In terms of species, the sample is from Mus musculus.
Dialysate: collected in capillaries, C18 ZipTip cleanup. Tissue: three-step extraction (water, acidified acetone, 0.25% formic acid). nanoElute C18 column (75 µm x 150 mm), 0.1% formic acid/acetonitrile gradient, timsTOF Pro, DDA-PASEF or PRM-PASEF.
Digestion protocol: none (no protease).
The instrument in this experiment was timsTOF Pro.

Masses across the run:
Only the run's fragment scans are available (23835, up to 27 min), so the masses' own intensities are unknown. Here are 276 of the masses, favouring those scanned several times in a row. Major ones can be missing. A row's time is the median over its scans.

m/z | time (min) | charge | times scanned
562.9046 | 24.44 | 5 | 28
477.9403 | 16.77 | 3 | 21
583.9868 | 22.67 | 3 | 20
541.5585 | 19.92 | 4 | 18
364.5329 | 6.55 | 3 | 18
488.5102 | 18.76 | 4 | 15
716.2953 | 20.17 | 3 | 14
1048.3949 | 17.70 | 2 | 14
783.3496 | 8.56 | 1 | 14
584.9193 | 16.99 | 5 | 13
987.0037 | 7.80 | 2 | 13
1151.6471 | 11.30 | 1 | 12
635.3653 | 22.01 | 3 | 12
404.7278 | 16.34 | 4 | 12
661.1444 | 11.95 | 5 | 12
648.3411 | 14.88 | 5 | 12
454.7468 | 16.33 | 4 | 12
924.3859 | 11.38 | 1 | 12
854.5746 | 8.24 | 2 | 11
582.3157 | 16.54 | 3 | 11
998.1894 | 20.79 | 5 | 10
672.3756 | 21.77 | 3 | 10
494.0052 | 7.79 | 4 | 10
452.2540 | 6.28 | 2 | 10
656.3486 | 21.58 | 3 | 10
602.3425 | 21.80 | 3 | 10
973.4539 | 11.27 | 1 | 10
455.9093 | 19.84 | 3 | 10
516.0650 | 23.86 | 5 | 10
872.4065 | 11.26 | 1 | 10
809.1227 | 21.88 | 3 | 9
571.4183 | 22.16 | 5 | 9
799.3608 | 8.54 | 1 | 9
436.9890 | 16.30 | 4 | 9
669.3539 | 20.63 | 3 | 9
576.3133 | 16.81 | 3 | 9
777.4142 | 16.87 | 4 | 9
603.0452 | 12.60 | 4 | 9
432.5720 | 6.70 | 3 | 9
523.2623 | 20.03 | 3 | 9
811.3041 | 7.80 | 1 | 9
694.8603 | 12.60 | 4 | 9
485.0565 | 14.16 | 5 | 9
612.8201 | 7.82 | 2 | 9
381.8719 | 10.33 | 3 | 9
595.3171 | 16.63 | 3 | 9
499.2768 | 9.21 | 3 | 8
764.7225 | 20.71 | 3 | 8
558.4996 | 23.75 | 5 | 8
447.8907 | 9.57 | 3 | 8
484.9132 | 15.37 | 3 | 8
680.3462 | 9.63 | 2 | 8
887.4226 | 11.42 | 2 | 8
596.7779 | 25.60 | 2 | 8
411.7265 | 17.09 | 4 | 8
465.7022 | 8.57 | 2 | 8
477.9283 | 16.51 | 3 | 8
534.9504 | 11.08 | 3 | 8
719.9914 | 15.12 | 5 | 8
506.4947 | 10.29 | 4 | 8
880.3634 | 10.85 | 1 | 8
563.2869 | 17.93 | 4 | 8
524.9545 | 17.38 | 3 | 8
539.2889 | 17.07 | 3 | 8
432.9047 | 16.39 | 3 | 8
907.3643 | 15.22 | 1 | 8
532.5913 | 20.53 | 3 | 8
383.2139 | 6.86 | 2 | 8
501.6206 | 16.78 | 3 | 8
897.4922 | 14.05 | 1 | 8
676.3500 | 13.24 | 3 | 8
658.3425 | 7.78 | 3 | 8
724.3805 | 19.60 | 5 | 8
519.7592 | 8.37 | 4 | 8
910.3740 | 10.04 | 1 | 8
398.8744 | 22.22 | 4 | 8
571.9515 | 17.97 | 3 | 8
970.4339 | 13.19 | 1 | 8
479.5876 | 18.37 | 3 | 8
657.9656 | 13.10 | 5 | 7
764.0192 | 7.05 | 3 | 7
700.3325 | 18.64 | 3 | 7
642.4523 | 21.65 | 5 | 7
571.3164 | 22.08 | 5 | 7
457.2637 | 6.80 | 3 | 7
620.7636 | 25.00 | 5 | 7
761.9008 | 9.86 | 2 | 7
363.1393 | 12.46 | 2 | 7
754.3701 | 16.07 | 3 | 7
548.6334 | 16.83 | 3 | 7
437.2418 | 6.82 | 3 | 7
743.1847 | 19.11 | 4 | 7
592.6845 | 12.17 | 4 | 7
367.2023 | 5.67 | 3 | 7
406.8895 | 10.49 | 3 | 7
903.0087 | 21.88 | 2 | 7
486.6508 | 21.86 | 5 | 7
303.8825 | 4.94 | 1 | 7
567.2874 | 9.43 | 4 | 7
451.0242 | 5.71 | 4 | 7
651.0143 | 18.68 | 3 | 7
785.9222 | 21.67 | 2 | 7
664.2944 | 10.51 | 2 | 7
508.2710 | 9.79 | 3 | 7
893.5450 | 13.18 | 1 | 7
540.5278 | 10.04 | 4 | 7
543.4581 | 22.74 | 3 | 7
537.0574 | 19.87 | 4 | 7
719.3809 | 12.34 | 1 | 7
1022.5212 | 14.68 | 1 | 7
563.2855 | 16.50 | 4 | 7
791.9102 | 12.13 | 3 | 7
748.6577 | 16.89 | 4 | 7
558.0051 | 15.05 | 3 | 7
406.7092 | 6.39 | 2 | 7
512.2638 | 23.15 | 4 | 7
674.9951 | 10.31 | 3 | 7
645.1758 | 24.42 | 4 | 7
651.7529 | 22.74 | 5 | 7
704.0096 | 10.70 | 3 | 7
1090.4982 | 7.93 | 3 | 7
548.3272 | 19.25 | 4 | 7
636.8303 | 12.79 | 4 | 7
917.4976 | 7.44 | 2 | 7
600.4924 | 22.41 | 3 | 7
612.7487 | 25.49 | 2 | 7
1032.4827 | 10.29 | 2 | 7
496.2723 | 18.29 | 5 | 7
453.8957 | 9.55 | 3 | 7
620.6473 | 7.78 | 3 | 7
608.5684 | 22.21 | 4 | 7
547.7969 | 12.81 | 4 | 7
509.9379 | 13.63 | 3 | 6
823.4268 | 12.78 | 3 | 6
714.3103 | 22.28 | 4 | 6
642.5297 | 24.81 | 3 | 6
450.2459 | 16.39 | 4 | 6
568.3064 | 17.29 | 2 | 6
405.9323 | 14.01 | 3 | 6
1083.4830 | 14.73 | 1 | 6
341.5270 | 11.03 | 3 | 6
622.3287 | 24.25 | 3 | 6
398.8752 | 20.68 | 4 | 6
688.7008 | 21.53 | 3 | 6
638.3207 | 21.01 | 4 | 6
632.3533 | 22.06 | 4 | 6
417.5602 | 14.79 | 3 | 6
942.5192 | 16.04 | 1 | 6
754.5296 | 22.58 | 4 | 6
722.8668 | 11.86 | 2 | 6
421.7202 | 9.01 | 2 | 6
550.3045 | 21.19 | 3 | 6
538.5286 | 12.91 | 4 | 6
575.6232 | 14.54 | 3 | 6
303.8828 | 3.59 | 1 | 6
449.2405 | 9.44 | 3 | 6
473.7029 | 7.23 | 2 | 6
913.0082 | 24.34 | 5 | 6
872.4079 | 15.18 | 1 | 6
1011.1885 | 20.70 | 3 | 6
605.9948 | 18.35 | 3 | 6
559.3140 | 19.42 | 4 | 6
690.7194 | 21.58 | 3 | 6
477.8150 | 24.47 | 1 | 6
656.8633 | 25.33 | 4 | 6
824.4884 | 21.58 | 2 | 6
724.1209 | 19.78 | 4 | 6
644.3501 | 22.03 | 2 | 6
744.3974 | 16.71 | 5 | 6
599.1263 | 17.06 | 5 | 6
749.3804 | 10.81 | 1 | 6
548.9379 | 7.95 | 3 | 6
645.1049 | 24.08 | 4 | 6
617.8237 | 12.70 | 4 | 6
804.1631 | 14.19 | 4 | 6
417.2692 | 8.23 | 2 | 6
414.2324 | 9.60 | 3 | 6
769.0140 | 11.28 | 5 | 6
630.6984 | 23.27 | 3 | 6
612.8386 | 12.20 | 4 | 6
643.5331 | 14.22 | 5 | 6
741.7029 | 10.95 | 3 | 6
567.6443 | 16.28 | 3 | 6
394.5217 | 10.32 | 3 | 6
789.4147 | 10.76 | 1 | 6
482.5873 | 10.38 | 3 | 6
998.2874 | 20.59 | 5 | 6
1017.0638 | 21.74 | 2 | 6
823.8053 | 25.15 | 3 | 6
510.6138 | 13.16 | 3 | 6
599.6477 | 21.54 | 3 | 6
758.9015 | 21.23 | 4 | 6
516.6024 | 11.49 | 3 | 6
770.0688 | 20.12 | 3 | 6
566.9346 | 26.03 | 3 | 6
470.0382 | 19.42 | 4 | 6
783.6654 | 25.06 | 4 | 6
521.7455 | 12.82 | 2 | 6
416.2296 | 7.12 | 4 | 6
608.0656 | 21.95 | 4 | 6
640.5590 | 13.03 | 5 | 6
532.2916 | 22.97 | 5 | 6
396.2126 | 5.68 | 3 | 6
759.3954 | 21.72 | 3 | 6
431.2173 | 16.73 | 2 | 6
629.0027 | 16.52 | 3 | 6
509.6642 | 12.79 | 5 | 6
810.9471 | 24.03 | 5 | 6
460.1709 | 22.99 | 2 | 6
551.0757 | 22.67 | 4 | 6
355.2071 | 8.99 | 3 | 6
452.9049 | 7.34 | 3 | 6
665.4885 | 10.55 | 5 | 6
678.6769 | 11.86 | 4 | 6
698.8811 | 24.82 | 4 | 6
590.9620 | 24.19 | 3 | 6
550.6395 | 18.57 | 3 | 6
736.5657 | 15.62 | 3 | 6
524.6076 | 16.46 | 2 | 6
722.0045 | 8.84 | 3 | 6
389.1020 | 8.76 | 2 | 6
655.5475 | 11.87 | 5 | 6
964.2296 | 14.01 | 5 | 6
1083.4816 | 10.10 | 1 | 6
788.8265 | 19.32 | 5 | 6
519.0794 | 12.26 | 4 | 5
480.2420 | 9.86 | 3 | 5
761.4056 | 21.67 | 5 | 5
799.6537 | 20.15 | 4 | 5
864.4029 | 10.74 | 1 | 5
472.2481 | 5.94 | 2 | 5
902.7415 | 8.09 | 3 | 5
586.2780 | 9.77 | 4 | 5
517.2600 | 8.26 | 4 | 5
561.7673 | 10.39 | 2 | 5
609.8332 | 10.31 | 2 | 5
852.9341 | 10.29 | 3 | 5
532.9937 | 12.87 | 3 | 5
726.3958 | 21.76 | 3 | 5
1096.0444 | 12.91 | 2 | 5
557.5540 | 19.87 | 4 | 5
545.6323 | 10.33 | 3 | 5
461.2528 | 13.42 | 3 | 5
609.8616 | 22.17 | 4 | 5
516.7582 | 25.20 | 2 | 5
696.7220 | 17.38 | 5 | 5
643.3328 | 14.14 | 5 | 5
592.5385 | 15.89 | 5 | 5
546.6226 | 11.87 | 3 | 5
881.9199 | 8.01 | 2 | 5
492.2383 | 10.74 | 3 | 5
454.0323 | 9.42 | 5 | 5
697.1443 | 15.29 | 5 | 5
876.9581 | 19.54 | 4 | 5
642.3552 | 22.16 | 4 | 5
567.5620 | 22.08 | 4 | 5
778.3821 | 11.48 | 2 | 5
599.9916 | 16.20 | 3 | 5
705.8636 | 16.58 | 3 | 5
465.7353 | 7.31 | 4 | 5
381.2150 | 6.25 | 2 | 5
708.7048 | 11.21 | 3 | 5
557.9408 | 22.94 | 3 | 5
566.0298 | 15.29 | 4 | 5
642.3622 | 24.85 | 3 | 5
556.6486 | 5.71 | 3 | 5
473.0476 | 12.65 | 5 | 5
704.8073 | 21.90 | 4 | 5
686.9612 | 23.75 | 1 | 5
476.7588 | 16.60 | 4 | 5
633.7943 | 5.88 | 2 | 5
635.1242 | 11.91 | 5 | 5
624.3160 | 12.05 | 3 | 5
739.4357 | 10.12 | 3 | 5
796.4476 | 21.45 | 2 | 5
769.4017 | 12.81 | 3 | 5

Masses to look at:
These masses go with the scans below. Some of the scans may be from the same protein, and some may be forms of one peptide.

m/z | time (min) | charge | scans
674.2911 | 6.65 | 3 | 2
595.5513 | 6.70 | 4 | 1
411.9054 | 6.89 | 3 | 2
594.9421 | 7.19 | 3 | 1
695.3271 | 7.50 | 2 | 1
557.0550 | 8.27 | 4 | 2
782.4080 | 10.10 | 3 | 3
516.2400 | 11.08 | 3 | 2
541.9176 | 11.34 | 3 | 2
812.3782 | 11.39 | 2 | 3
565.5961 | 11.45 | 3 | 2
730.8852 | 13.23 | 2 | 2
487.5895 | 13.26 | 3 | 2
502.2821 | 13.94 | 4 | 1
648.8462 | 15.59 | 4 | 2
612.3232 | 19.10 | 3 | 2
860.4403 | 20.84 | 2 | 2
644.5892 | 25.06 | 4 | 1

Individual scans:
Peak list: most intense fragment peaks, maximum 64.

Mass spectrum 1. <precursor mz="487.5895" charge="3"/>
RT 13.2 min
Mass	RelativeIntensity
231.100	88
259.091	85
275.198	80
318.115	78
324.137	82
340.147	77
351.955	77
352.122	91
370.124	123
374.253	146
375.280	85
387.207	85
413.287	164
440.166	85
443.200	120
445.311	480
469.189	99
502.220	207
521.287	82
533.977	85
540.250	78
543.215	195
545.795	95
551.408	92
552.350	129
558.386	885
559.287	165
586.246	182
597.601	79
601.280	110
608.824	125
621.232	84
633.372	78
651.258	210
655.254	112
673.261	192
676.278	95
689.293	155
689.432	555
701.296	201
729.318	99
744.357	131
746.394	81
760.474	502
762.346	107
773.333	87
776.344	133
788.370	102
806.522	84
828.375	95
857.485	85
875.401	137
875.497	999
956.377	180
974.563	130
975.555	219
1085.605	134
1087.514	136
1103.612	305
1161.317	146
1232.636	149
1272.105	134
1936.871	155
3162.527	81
Annotated peaks: 875.497 y8; 558.386 y5; 689.432 y6; 760.474 y7; 445.311 y4; 1103.612 y10; 701.296 b6; 1232.636 y11; 1087.514 b10; 1085.605 y10-18; 974.563 y9; 469.189 b4-18; 387.207 internal AMLA; 857.485 y8-18; 340.147 b3-18
Leading candidate: VEEEVDAMLAVKK (confidence 99%)
Source protein: Synaptotagmin-1 (Syt1, P46096)

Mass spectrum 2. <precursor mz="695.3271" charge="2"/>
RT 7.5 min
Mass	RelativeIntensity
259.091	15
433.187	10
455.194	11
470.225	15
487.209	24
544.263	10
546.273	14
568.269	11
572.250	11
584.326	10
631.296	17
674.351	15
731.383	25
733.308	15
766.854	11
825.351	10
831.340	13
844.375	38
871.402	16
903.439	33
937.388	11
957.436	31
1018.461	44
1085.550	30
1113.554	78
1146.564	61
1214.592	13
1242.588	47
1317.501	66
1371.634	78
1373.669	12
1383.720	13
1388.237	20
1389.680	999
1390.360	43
Annotated peaks: 1113.554 b12; 1146.564 y11; 1242.588 b13; 1018.461 y10; 844.375 b9; 903.439 y9; 1085.550 a12; 731.383 y7; 487.209 b5; 631.296 y12^2; 259.091 y2-18; 470.225 b10-18^2; 546.273 y5; 1214.592 a13; 433.187 y4
Leading candidate: AGDKDGDGKIGVEE (confidence 99%)
Source protein: Parvalbumin alpha (Pvalb, P32848)

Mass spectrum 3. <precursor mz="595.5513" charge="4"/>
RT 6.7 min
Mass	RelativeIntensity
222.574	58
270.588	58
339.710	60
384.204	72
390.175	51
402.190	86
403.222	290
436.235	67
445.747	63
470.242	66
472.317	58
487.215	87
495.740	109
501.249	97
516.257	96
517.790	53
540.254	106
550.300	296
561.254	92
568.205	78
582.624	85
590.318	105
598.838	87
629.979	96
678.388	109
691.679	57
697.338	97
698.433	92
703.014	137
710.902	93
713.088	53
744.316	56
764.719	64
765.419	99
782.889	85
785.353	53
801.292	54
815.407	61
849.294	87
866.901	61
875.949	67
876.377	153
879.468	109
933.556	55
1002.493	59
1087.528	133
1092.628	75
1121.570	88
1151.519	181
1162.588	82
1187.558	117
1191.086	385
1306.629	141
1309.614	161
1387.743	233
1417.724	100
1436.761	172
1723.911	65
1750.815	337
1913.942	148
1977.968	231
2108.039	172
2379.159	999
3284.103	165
Annotated peaks: 2379.159 p; 1750.815 y15; 550.300 y4; 403.222 y3; 1977.968 y17; 703.014 y18^3; 678.388 y5; 879.468 y7; 1417.724 y12-18; 765.419 y6; 1121.570 y9; 402.190 b4; 782.889 y13^2; 764.719 y20^3; 866.901 y15-18^2; 815.407 b8
Leading candidate: SGKEVKGEEKGENQNSKFEVR (confidence 99%)
Source protein: Secretogranin-1 (Chgb, P16014)

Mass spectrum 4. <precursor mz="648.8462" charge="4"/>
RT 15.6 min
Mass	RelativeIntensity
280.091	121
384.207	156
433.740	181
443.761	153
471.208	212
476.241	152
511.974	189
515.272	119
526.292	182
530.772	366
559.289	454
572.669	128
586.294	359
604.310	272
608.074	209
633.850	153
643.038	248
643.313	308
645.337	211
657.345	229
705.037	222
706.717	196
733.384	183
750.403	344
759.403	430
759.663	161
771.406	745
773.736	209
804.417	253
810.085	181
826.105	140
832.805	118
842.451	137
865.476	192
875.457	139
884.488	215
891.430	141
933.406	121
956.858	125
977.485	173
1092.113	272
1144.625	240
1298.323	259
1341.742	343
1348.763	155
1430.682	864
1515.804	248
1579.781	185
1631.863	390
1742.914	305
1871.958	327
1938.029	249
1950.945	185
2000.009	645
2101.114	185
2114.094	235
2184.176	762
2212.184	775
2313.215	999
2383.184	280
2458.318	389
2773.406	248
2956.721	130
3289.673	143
Annotated peaks: 2313.215 b21; 1430.682 b13; 2212.184 b20; 2184.176 a20; 771.406 b7; 2000.009 b18; 586.294 b5; 643.313 b6; 1742.914 b16; 705.037 b19^3; 884.488 b8; 433.740 b8-18^2
Leading candidate: NIRSDGKISEQSDAKLKEIVTNF (confidence 90%)
Source protein: ATP synthase F(1) complex subunit alpha, mitochondrial (Atp5f1a, Q03265)

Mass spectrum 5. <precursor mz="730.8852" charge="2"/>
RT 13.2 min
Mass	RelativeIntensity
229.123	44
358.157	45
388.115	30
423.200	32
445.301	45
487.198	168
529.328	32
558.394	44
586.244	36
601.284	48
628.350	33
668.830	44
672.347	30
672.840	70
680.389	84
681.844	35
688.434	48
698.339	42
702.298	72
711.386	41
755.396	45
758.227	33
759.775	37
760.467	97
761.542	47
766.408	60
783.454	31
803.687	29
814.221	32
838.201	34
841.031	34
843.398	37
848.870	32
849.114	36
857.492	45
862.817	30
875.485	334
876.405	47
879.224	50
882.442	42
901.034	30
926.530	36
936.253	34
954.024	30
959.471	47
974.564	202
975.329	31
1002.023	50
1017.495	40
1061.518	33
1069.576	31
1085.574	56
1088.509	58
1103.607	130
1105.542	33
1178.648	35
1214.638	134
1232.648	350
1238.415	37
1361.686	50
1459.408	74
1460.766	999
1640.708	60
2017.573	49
Same neutral mass as scan 1, at another charge and at about the same time. The peaks in common include that scan's y5, y7, y8, y9, y10 and y11.
Annotated peaks: 1232.648 y11; 875.485 y8; 974.564 y9; 487.198 b4; 1214.638 y11-18; 1103.607 y10; 760.467 y7; 672.840 y12-17^2; 1361.686 y12; 358.157 b3; 857.492 y8-18; 558.394 y5; 672.347 y12-18^2
Leading candidate: VEEEVDAMLAVKK (confidence 99%)
Source protein: Synaptotagmin-1 (Syt1, P46096)

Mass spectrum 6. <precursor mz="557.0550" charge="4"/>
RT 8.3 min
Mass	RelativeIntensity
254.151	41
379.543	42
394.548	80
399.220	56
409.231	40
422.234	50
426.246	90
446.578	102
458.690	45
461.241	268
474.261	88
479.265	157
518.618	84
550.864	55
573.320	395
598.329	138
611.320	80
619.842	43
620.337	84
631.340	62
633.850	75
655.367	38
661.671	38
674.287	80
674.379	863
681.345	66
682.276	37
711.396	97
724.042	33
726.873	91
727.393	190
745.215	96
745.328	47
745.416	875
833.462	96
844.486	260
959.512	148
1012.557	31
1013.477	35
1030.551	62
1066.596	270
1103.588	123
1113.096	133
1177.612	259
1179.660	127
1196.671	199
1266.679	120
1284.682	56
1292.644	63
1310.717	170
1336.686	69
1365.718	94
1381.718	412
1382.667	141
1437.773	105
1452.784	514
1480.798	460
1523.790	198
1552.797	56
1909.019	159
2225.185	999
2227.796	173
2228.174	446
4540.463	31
Annotated peaks: 2225.185 p; 745.416 y7; 674.379 y6; 1452.784 a13; 1480.798 b13; 1381.718 b12; 1066.596 b9; 461.241 b12^3; 844.486 y8; 959.512 y9; 598.329 b10^2; 1113.096 p^2; 1266.679 b11; 833.462 b7-18; 426.246 b7^2; 474.261 y4; 633.850 b11^2; 1030.551 y10; 399.220 b10^3; 1012.557 y10-18
Leading candidate: RRPSPKESKEADVATVRLGE (confidence 90%)
Source protein: Secretogranin-1 (Chgb, P16014)

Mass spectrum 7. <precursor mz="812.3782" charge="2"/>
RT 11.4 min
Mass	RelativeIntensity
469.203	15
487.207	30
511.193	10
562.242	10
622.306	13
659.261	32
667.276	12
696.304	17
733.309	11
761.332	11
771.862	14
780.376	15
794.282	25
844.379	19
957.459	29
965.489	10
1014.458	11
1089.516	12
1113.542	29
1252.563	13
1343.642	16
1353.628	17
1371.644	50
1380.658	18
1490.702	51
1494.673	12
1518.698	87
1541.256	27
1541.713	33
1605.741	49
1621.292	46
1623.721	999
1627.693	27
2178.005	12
Relative to scan 2, this peptide measures about 234.10 Da heavier. Shared peaks include that scan's b5, b9 and b12. Moved by the same mass: that scan's y5 to 780.376 (y7 here), y7 to 965.489 (y9 here), y10 to 1252.563 (y12 here), y11 to 1380.658 (y13 here).
Annotated peaks: 1518.698 b15; 1490.702 a15; 1371.644 b14; 659.261 b7; 487.207 b5; 957.459 b10; 1113.542 b12; 844.379 b9; 1380.658 y13; 1353.628 b14-18; 1343.642 a14; 469.203 b5-18; 780.376 y7; 1252.563 y12; 965.489 y9
Leading candidate: AGDKDGDGKIGVEEFS (confidence 99%)
Source protein: Parvalbumin alpha (Pvalb, P32848)

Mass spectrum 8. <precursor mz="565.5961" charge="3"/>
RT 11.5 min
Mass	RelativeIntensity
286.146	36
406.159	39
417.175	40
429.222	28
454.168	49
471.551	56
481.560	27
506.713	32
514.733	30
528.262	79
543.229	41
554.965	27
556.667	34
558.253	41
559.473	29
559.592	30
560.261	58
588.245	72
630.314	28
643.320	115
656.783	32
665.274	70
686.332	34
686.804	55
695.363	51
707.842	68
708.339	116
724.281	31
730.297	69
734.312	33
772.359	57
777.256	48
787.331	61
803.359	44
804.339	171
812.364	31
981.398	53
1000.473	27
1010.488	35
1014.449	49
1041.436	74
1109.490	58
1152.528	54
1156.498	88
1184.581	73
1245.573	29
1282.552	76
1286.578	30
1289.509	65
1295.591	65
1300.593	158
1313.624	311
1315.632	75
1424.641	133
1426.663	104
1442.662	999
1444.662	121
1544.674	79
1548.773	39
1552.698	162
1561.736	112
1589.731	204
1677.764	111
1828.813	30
Against scan 7, this peptide measures about 71.02 Da heavier. Moved by the same mass: scan 7's b7 to 730.297 (b8 here), b12 to 1184.581 (b13 here), b14 to 1442.662 (b15 here), b15 to 1589.731 (b16 here).
Annotated peaks: 1442.662 b15; 1313.624 b14; 1589.731 b16; 1552.698 y15; 1424.641 b15-18; 1561.736 a16; 1184.581 b13; 730.297 b8; 560.261 y11-18^2; 803.359 y16-18^2; 558.253 b6; 406.159 internal EEF; 1010.488 b11-18; 812.364 y16^2; 559.592 p-18^3
Leading candidate: AAGDKDGDGKIGVEEFS (confidence 99%)
Source protein: Parvalbumin alpha (Pvalb, P32848)

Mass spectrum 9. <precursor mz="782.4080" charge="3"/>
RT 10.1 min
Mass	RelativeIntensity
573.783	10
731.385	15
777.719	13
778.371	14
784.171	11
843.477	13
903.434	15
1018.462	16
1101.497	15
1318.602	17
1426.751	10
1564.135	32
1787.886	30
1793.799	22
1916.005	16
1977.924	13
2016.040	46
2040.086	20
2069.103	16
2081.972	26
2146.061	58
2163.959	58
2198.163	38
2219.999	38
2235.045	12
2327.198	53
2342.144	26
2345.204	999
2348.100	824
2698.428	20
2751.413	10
Against scan 2, the neutral mass is about 955.56 Da heavier. Recurring here: that scan's y7, y9 and y10. Moved by the same mass: that scan's b12 to 2069.103 (b21 here), b13 to 2198.163 (b22 here).
Annotated peaks: 2345.204 p; 2146.061 y21; 2198.163 b22; 1787.886 y18; 1318.602 y13; 2069.103 b21; 1018.462 y10; 1916.005 y19; 903.434 y9; 731.385 y7; 778.371 y16-18^2; 573.783 y11^2
Leading candidate: AKETKTLLAAGDKDGDGKIGVEE (confidence 90%)
Source protein: Parvalbumin alpha (Pvalb, P32848)

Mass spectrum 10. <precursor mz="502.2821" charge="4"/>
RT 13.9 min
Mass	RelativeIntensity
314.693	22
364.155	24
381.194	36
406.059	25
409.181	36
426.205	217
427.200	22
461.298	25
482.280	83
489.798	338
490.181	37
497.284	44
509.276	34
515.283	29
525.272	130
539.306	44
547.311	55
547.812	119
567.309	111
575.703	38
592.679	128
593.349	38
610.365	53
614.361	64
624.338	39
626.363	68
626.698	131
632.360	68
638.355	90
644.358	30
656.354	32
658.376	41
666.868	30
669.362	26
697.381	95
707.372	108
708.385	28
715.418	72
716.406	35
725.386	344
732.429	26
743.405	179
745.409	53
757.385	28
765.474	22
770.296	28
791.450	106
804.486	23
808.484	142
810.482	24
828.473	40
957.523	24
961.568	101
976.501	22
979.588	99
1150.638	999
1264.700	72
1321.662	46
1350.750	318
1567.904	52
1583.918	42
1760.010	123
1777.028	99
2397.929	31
Annotated peaks: 1150.638 y11; 725.386 b7-18; 489.798 y9^2; 1350.750 y13; 426.205 b4-18; 743.405 b7; 808.484 y7; 626.698 y18^3 isotope; 525.272 b5-18; 592.679 y17^3; 567.309 y11-17^2; 961.568 y9-17; 638.355 b6-18; 482.280 y4; 632.360 y12^2; 626.363 y18^3; 547.311 y10^2; 666.868 y13-18^2
Leading candidate: ETGRVLSIGDGIARVHGLR (confidence 99%)
Source protein: ATP synthase F(1) complex subunit alpha, mitochondrial (Atp5f1a, Q03265)

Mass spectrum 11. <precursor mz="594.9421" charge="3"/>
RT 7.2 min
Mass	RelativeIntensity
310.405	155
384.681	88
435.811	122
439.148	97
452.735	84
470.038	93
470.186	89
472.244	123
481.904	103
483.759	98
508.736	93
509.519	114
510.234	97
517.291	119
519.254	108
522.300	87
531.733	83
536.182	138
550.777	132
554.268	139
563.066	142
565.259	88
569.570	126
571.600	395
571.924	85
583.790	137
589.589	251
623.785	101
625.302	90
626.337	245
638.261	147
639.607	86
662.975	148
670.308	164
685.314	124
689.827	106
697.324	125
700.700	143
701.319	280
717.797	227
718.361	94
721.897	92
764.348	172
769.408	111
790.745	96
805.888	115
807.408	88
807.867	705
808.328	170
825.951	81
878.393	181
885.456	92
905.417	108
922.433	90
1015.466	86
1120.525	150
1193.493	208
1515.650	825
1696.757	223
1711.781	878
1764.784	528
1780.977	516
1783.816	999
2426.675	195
Annotated peaks: 1711.781 y14; 1515.650 y12; 807.867 y13^2; 878.393 y7; 764.348 y6; 697.324 internal PVDNRD; 905.417 b8; 510.234 b9^2; 384.681 b7^2; 1015.466 y8
Leading candidate: APVDNRDHNEEMVTR (confidence 90%)
Source protein: Secretogranin-1 (Chgb, P16014)

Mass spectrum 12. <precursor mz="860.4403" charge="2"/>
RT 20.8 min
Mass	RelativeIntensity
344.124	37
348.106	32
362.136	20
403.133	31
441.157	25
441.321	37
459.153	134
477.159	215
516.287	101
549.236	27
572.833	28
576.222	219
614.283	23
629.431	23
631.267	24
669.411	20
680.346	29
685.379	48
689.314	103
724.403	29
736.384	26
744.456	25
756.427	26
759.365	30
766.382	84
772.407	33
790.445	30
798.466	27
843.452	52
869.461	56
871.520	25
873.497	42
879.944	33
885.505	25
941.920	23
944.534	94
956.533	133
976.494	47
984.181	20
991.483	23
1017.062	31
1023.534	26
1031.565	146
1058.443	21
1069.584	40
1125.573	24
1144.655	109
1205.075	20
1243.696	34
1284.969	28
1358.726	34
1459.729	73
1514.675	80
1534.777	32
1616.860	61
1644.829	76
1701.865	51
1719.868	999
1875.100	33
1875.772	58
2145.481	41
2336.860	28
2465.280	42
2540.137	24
Annotated peaks: 1719.868 p; 576.222 b5; 477.159 b4; 1031.565 y10; 459.153 b4-18; 1144.655 y11; 689.314 b6; 516.287 y10^2; 944.534 y9; 766.382 b14^2; 1644.829 b15; 873.497 y8; 344.124 b3-18; 572.833 y11^2; 744.456 y7; 629.431 y6; 362.136 b3
Leading candidate: [+42.0106]-SMTDVLSAEDIKKAIG (confidence 99%)
Source protein: Parvalbumin alpha (Pvalb, P32848)

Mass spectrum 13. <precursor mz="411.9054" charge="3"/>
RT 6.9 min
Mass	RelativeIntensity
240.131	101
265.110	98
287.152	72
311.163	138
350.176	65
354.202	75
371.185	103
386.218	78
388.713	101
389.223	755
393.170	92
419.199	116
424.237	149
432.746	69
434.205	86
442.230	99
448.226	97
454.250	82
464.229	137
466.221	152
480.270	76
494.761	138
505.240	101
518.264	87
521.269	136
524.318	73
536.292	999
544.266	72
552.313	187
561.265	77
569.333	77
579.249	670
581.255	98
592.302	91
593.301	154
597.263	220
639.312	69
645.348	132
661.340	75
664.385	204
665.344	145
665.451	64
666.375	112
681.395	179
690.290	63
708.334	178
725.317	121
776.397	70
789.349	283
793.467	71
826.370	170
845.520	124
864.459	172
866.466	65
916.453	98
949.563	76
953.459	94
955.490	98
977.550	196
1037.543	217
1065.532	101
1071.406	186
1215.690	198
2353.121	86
Annotated peaks: 536.292 y4; 389.223 y3; 664.385 y5; 977.550 y8; 552.313 b5-18; 681.395 b6-17; 864.459 y7; 240.131 b2-17; 480.270 y8-18^2; 776.397 y6-17
Leading candidate: QKIAEKFSQR-[-0.9840] (confidence 99%)
Source protein: Secretogranin-1 (Chgb, P16014)

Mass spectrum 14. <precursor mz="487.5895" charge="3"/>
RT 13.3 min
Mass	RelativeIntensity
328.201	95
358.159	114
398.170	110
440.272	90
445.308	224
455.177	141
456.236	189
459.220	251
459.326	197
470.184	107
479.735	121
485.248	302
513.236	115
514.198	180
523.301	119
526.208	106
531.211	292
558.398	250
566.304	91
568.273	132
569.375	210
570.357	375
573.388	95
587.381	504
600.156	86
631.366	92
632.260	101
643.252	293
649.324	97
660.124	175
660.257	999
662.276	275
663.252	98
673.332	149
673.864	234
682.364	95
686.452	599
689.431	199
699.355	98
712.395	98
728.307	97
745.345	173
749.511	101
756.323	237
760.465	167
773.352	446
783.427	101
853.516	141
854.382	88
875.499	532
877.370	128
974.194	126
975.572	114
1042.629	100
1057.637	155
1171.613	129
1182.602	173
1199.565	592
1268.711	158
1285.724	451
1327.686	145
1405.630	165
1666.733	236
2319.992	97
The same precursor as scan 1 and at about the same time. The peaks in common include that scan's y4, y5, y6, y7 and y8.
Annotated peaks: 875.499 y8; 558.398 y5; 445.308 y4; 689.431 y6; 760.465 y7; 358.159 b3; 649.324 b12-17^2
Leading candidate: VEEEVDAMLAVKK (confidence 90%)
Source protein: Synaptotagmin-1 (Syt1, P46096)

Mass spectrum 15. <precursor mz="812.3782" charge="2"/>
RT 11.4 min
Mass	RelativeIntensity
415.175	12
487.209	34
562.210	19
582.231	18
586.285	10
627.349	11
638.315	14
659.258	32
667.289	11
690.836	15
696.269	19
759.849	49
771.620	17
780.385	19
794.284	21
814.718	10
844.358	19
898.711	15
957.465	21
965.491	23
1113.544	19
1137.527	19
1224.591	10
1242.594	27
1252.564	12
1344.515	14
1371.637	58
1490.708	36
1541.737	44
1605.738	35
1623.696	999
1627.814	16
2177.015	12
Same precursor as scan 7 and at about the same time. The peaks in common include scan 7's b5, b7, b10, b12, b14, y7, y9 and y12.
Annotated peaks: 1371.637 b14; 759.849 b15^2; 487.209 b5; 659.258 b7; 1242.594 b13; 965.491 y9; 957.465 b10; 1137.527 y11; 1113.544 b12; 780.385 y7; 690.836 y13^2; 1252.564 y12; 667.289 y6; 1224.591 b13-18
Leading candidate: AGDKDGDGKIGVEEFS (confidence 99%)
Source protein: Parvalbumin alpha (Pvalb, P32848)

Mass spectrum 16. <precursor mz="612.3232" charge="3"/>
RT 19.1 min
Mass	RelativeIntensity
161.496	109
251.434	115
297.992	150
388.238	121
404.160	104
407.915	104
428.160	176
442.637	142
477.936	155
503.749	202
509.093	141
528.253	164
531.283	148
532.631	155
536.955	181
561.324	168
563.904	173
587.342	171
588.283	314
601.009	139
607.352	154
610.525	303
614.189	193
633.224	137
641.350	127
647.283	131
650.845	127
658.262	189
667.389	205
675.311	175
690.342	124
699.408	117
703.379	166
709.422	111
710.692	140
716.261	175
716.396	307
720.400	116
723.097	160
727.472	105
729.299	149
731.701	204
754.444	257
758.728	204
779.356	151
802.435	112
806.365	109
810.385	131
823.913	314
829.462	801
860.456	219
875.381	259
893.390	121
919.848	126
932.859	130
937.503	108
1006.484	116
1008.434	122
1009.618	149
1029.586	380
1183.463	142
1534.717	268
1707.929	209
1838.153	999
Annotated peaks: 829.462 y7; 1029.586 y9; 823.913 b15^2; 588.283 b6; 716.396 y6; 875.381 b9-18; 503.749 b10^2; 587.342 y5; 893.390 b9; 1006.484 b10; 806.365 b8
Leading candidate: KTGTAEMSSILEERILG (confidence 90%)
Source protein: ATP synthase F(1) complex subunit alpha, mitochondrial (Atp5f1a, Q03265)

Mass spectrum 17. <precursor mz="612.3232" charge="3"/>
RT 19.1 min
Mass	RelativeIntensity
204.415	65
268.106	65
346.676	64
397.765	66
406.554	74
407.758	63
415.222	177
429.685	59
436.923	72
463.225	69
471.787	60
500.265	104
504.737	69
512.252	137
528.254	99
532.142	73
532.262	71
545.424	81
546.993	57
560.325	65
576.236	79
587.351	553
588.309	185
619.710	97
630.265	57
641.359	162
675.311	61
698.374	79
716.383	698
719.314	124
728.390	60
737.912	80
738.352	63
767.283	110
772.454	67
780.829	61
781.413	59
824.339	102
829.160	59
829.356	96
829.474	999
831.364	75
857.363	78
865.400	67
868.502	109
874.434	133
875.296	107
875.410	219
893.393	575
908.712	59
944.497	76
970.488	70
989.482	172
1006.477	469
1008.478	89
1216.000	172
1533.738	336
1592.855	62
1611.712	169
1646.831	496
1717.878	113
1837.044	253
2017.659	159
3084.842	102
The same precursor as scan 16 and at about the same time. Shared peaks include that scan's b9, b10, y5, y6 and y7.
Annotated peaks: 829.474 y7; 716.383 y6; 893.393 b9; 587.351 y5; 1646.831 b15; 1006.477 b10; 1533.738 b14; 875.410 b9-18; 588.309 b6; 698.374 y6-18; 865.400 a9; 471.787 y8^2
Leading candidate: KTGTAEMSSILEERILG (confidence 90%)
Source protein: ATP synthase F(1) complex subunit alpha, mitochondrial (Atp5f1a, Q03265)

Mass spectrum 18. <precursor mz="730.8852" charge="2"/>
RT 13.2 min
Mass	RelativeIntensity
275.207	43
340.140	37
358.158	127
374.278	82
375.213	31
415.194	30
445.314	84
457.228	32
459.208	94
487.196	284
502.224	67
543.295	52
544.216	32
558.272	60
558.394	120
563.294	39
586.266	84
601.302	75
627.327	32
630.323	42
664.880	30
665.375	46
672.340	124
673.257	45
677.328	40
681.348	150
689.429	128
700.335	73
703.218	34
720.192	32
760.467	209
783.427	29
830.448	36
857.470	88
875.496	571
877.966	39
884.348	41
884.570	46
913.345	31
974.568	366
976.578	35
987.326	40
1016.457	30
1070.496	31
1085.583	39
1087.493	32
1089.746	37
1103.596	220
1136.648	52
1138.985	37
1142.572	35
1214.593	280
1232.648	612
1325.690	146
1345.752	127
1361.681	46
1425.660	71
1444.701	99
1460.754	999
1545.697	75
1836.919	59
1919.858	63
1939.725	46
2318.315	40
Same precursor as scan 5 and at about the same time. Recurring here: that scan's b4, y5, y7, y8, y9, y10, y11 and y12.
Annotated peaks: 1460.754 p; 1232.648 y11; 875.496 y8; 974.568 y9; 487.196 b4; 1103.596 y10; 760.467 y7; 681.348 y12^2; 689.429 y6; 358.158 b3; 672.340 y12-18^2; 558.394 y5; 459.208 a4; 857.470 y8-18; 586.266 b5; 445.314 y4; 374.278 y3; 558.272 a5; 543.295 y10-18^2; 1361.681 y12; 275.207 y2; 1085.583 y10-18; 1087.493 b10; 1016.457 b9
Leading candidate: VEEEVDAMLAVKK (confidence 99%)
Source protein: Synaptotagmin-1 (Syt1, P46096)

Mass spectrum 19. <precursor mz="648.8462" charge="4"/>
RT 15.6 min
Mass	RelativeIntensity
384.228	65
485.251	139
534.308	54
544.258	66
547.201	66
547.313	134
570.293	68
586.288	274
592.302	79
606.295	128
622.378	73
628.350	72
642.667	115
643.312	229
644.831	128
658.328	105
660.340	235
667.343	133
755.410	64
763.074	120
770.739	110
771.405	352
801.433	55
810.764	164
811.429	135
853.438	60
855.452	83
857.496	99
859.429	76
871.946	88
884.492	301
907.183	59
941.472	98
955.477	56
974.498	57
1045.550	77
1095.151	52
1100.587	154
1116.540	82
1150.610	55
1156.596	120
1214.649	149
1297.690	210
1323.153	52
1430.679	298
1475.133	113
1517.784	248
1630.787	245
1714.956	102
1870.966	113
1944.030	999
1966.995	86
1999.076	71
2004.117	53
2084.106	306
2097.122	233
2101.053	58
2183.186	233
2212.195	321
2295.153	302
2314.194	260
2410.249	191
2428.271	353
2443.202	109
The same precursor as scan 4 and at about the same time. The peaks in common include scan 4's b5, b6, b7, b8, b13 and b20.
Annotated peaks: 771.405 b7; 2212.195 b20; 884.492 b8; 1430.679 b13; 586.288 b5; 643.312 b6; 2410.249 b22-17; 1100.587 b10; 811.429 y14^2; 667.343 b18^3; 606.295 b11-17^2; 1870.966 b17; 658.328 b12^2; 871.946 b16^2; 570.293 y15^3; 384.228 b3
Leading candidate: NIRSDGKISEQSDAKLKEIVTNF (confidence 99%)
Source protein: ATP synthase F(1) complex subunit alpha, mitochondrial (Atp5f1a, Q03265)

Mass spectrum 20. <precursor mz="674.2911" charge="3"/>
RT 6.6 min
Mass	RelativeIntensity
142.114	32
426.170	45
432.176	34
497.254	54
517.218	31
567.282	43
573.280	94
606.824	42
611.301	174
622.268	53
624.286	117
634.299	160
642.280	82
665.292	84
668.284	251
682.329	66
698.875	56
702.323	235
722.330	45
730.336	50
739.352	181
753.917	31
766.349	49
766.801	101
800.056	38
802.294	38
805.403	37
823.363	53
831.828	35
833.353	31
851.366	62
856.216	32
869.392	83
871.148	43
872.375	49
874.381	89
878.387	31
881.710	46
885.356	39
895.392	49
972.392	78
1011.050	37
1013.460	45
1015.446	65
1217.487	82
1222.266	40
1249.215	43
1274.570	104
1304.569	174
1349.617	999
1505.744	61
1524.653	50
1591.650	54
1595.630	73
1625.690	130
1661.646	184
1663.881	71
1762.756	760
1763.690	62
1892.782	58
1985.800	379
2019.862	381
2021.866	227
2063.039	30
Annotated peaks: 1762.756 y15; 668.284 p-18^3; 702.323 y12^2; 739.352 y7; 611.301 y5; 1274.570 y11; 972.392 b8-18; 682.329 y6; 851.366 y8-17; 497.254 y4; 1013.460 y9-18; 722.330 y7-17; 885.356 b7-18
Leading candidate: EETEEERSYEGANGRQH (confidence 90%)
Source protein: Secretogranin-1 (Chgb, P16014)

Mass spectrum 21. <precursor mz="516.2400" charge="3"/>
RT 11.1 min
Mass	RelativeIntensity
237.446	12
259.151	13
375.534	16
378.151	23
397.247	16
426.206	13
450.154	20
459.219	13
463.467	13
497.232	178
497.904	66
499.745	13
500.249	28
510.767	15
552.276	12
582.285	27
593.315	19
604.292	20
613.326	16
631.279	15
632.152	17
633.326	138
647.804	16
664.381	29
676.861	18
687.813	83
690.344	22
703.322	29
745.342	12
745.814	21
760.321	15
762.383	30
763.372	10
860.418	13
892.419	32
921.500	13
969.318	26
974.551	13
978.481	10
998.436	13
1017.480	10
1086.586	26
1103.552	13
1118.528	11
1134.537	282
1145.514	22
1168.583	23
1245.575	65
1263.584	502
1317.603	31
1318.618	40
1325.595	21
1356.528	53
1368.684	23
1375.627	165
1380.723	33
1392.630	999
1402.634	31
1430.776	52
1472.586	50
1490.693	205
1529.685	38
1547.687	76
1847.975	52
Annotated peaks: 1392.630 y11; 1263.584 y10; 1134.537 y9; 497.232 y12^3; 1375.627 y11-17; 633.326 y5; 687.813 y11-18^2; 1245.575 y10-18; 762.383 y6; 745.342 y12^2
Leading candidate: GPEESREEVRFPD (confidence 98%)
Source protein: Secretogranin-1 (Chgb, P16014)

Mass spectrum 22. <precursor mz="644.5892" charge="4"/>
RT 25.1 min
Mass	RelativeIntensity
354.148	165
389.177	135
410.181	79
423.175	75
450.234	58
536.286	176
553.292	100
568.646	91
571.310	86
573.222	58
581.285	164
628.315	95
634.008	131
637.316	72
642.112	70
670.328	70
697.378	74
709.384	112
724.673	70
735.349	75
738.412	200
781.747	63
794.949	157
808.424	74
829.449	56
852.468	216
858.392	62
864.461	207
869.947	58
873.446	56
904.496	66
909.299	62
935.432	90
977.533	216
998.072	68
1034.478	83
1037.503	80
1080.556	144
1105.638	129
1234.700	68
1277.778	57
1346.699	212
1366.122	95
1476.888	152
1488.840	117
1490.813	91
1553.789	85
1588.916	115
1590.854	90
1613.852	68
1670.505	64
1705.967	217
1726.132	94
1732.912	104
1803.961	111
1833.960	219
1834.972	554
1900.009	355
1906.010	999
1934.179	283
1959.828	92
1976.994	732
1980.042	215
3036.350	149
Compared with scan 13, this peptide measures about 1341.63 Da heavier. Shared peaks include that scan's y4, y7 and y8.
Annotated peaks: 1906.010 y16; 1834.972 y15; 852.468 y14^2; 977.533 y8; 864.461 y7; 738.412 y12^2; 536.286 y4; 581.285 b5-18; 794.949 y13^2; 1105.638 y9; 1588.916 y13; 568.646 y14^3; 697.378 y18^3; 670.328 b6
Leading candidate: ELENLAAMDLELQKIAEKFSQR-[-0.9840] (confidence 90%)
Source protein: Secretogranin-1 (Chgb, P16014)

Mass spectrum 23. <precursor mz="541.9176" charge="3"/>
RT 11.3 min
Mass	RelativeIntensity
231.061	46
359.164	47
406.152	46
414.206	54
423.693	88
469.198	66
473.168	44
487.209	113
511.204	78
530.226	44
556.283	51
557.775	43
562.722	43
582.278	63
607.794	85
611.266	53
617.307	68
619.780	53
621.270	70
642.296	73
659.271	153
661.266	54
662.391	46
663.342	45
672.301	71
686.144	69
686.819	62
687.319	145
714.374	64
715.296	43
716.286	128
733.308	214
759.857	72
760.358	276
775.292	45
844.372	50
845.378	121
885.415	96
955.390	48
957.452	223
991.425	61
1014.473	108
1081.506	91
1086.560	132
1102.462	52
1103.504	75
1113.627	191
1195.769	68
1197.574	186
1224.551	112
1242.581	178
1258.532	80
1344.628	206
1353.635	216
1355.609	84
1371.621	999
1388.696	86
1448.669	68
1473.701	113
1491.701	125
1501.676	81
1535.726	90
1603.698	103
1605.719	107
Same neutral mass as scan 7, at another charge and at about the same time. Shared peaks include that scan's b5, b9, b10 and b14.
Annotated peaks: 1371.621 b14; 957.452 b10; 1242.581 b13; 716.286 b8; 487.209 b5; 1014.473 b11; 1501.676 b15-17; 511.204 y4; 759.857 b15^2; 469.198 b5-18; 844.372 b9
Leading candidate: AGDKDGDGKIGVEEFS (confidence 99%)
Source protein: Parvalbumin alpha (Pvalb, P32848)

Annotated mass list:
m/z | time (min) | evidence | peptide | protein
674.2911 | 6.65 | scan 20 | EETEEERSYEGANGRQH | Chgb
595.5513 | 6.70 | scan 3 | SGKEVKGEEKGENQNSKFEVR | Chgb
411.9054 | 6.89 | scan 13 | QKIAEKFSQR-[-0.9840] | Chgb
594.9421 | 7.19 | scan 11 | APVDNRDHNEEMVTR | Chgb
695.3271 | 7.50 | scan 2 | AGDKDGDGKIGVEE | Pvalb
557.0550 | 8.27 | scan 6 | RRPSPKESKEADVATVRLGE | Chgb
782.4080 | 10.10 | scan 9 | AKETKTLLAAGDKDGDGKIGVEE | Pvalb
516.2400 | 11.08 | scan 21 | GPEESREEVRFPD | Chgb
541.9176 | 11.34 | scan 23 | AGDKDGDGKIGVEEFS | Pvalb
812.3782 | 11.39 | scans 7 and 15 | AGDKDGDGKIGVEEFS | Pvalb
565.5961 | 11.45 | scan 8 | AAGDKDGDGKIGVEEFS | Pvalb
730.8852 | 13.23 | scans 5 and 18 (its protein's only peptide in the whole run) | VEEEVDAMLAVKK | Syt1 (rests on one peptide)
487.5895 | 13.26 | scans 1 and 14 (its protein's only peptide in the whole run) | VEEEVDAMLAVKK | Syt1 (rests on one peptide)
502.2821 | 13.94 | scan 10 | ETGRVLSIGDGIARVHGLR | Atp5f1a
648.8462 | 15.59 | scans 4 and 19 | NIRSDGKISEQSDAKLKEIVTNF | Atp5f1a
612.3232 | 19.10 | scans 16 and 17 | KTGTAEMSSILEERILG | Atp5f1a
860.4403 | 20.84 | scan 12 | [+42.0106]-SMTDVLSAEDIKKAIG | Pvalb
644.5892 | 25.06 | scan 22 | ELENLAAMDLELQKIAEKFSQR-[-0.9840] | Chgb

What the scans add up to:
- Scans 2, 7, 8, 9, 12, 15 and 23: 5 peptides of Parvalbumin alpha (Pvalb, P32848). These scans cover residues 2-17 and 80-104 of its 110 residues.
- Scans 3, 6, 11, 13, 20, 21 and 22: 7 peptides of Secretogranin-1 (Chgb, P16014). These scans cover residues 21-35, 64-84, 311-330, 401-417, 489-501 and 655-676 of its 677 residues.
- Scans 4, 10, 16, 17 and 19: 3 peptides of ATP synthase F(1) complex subunit alpha, mitochondrial (Atp5f1a, Q03265). These scans cover residues 45-61, 70-88 and 525-547 of its 553 residues.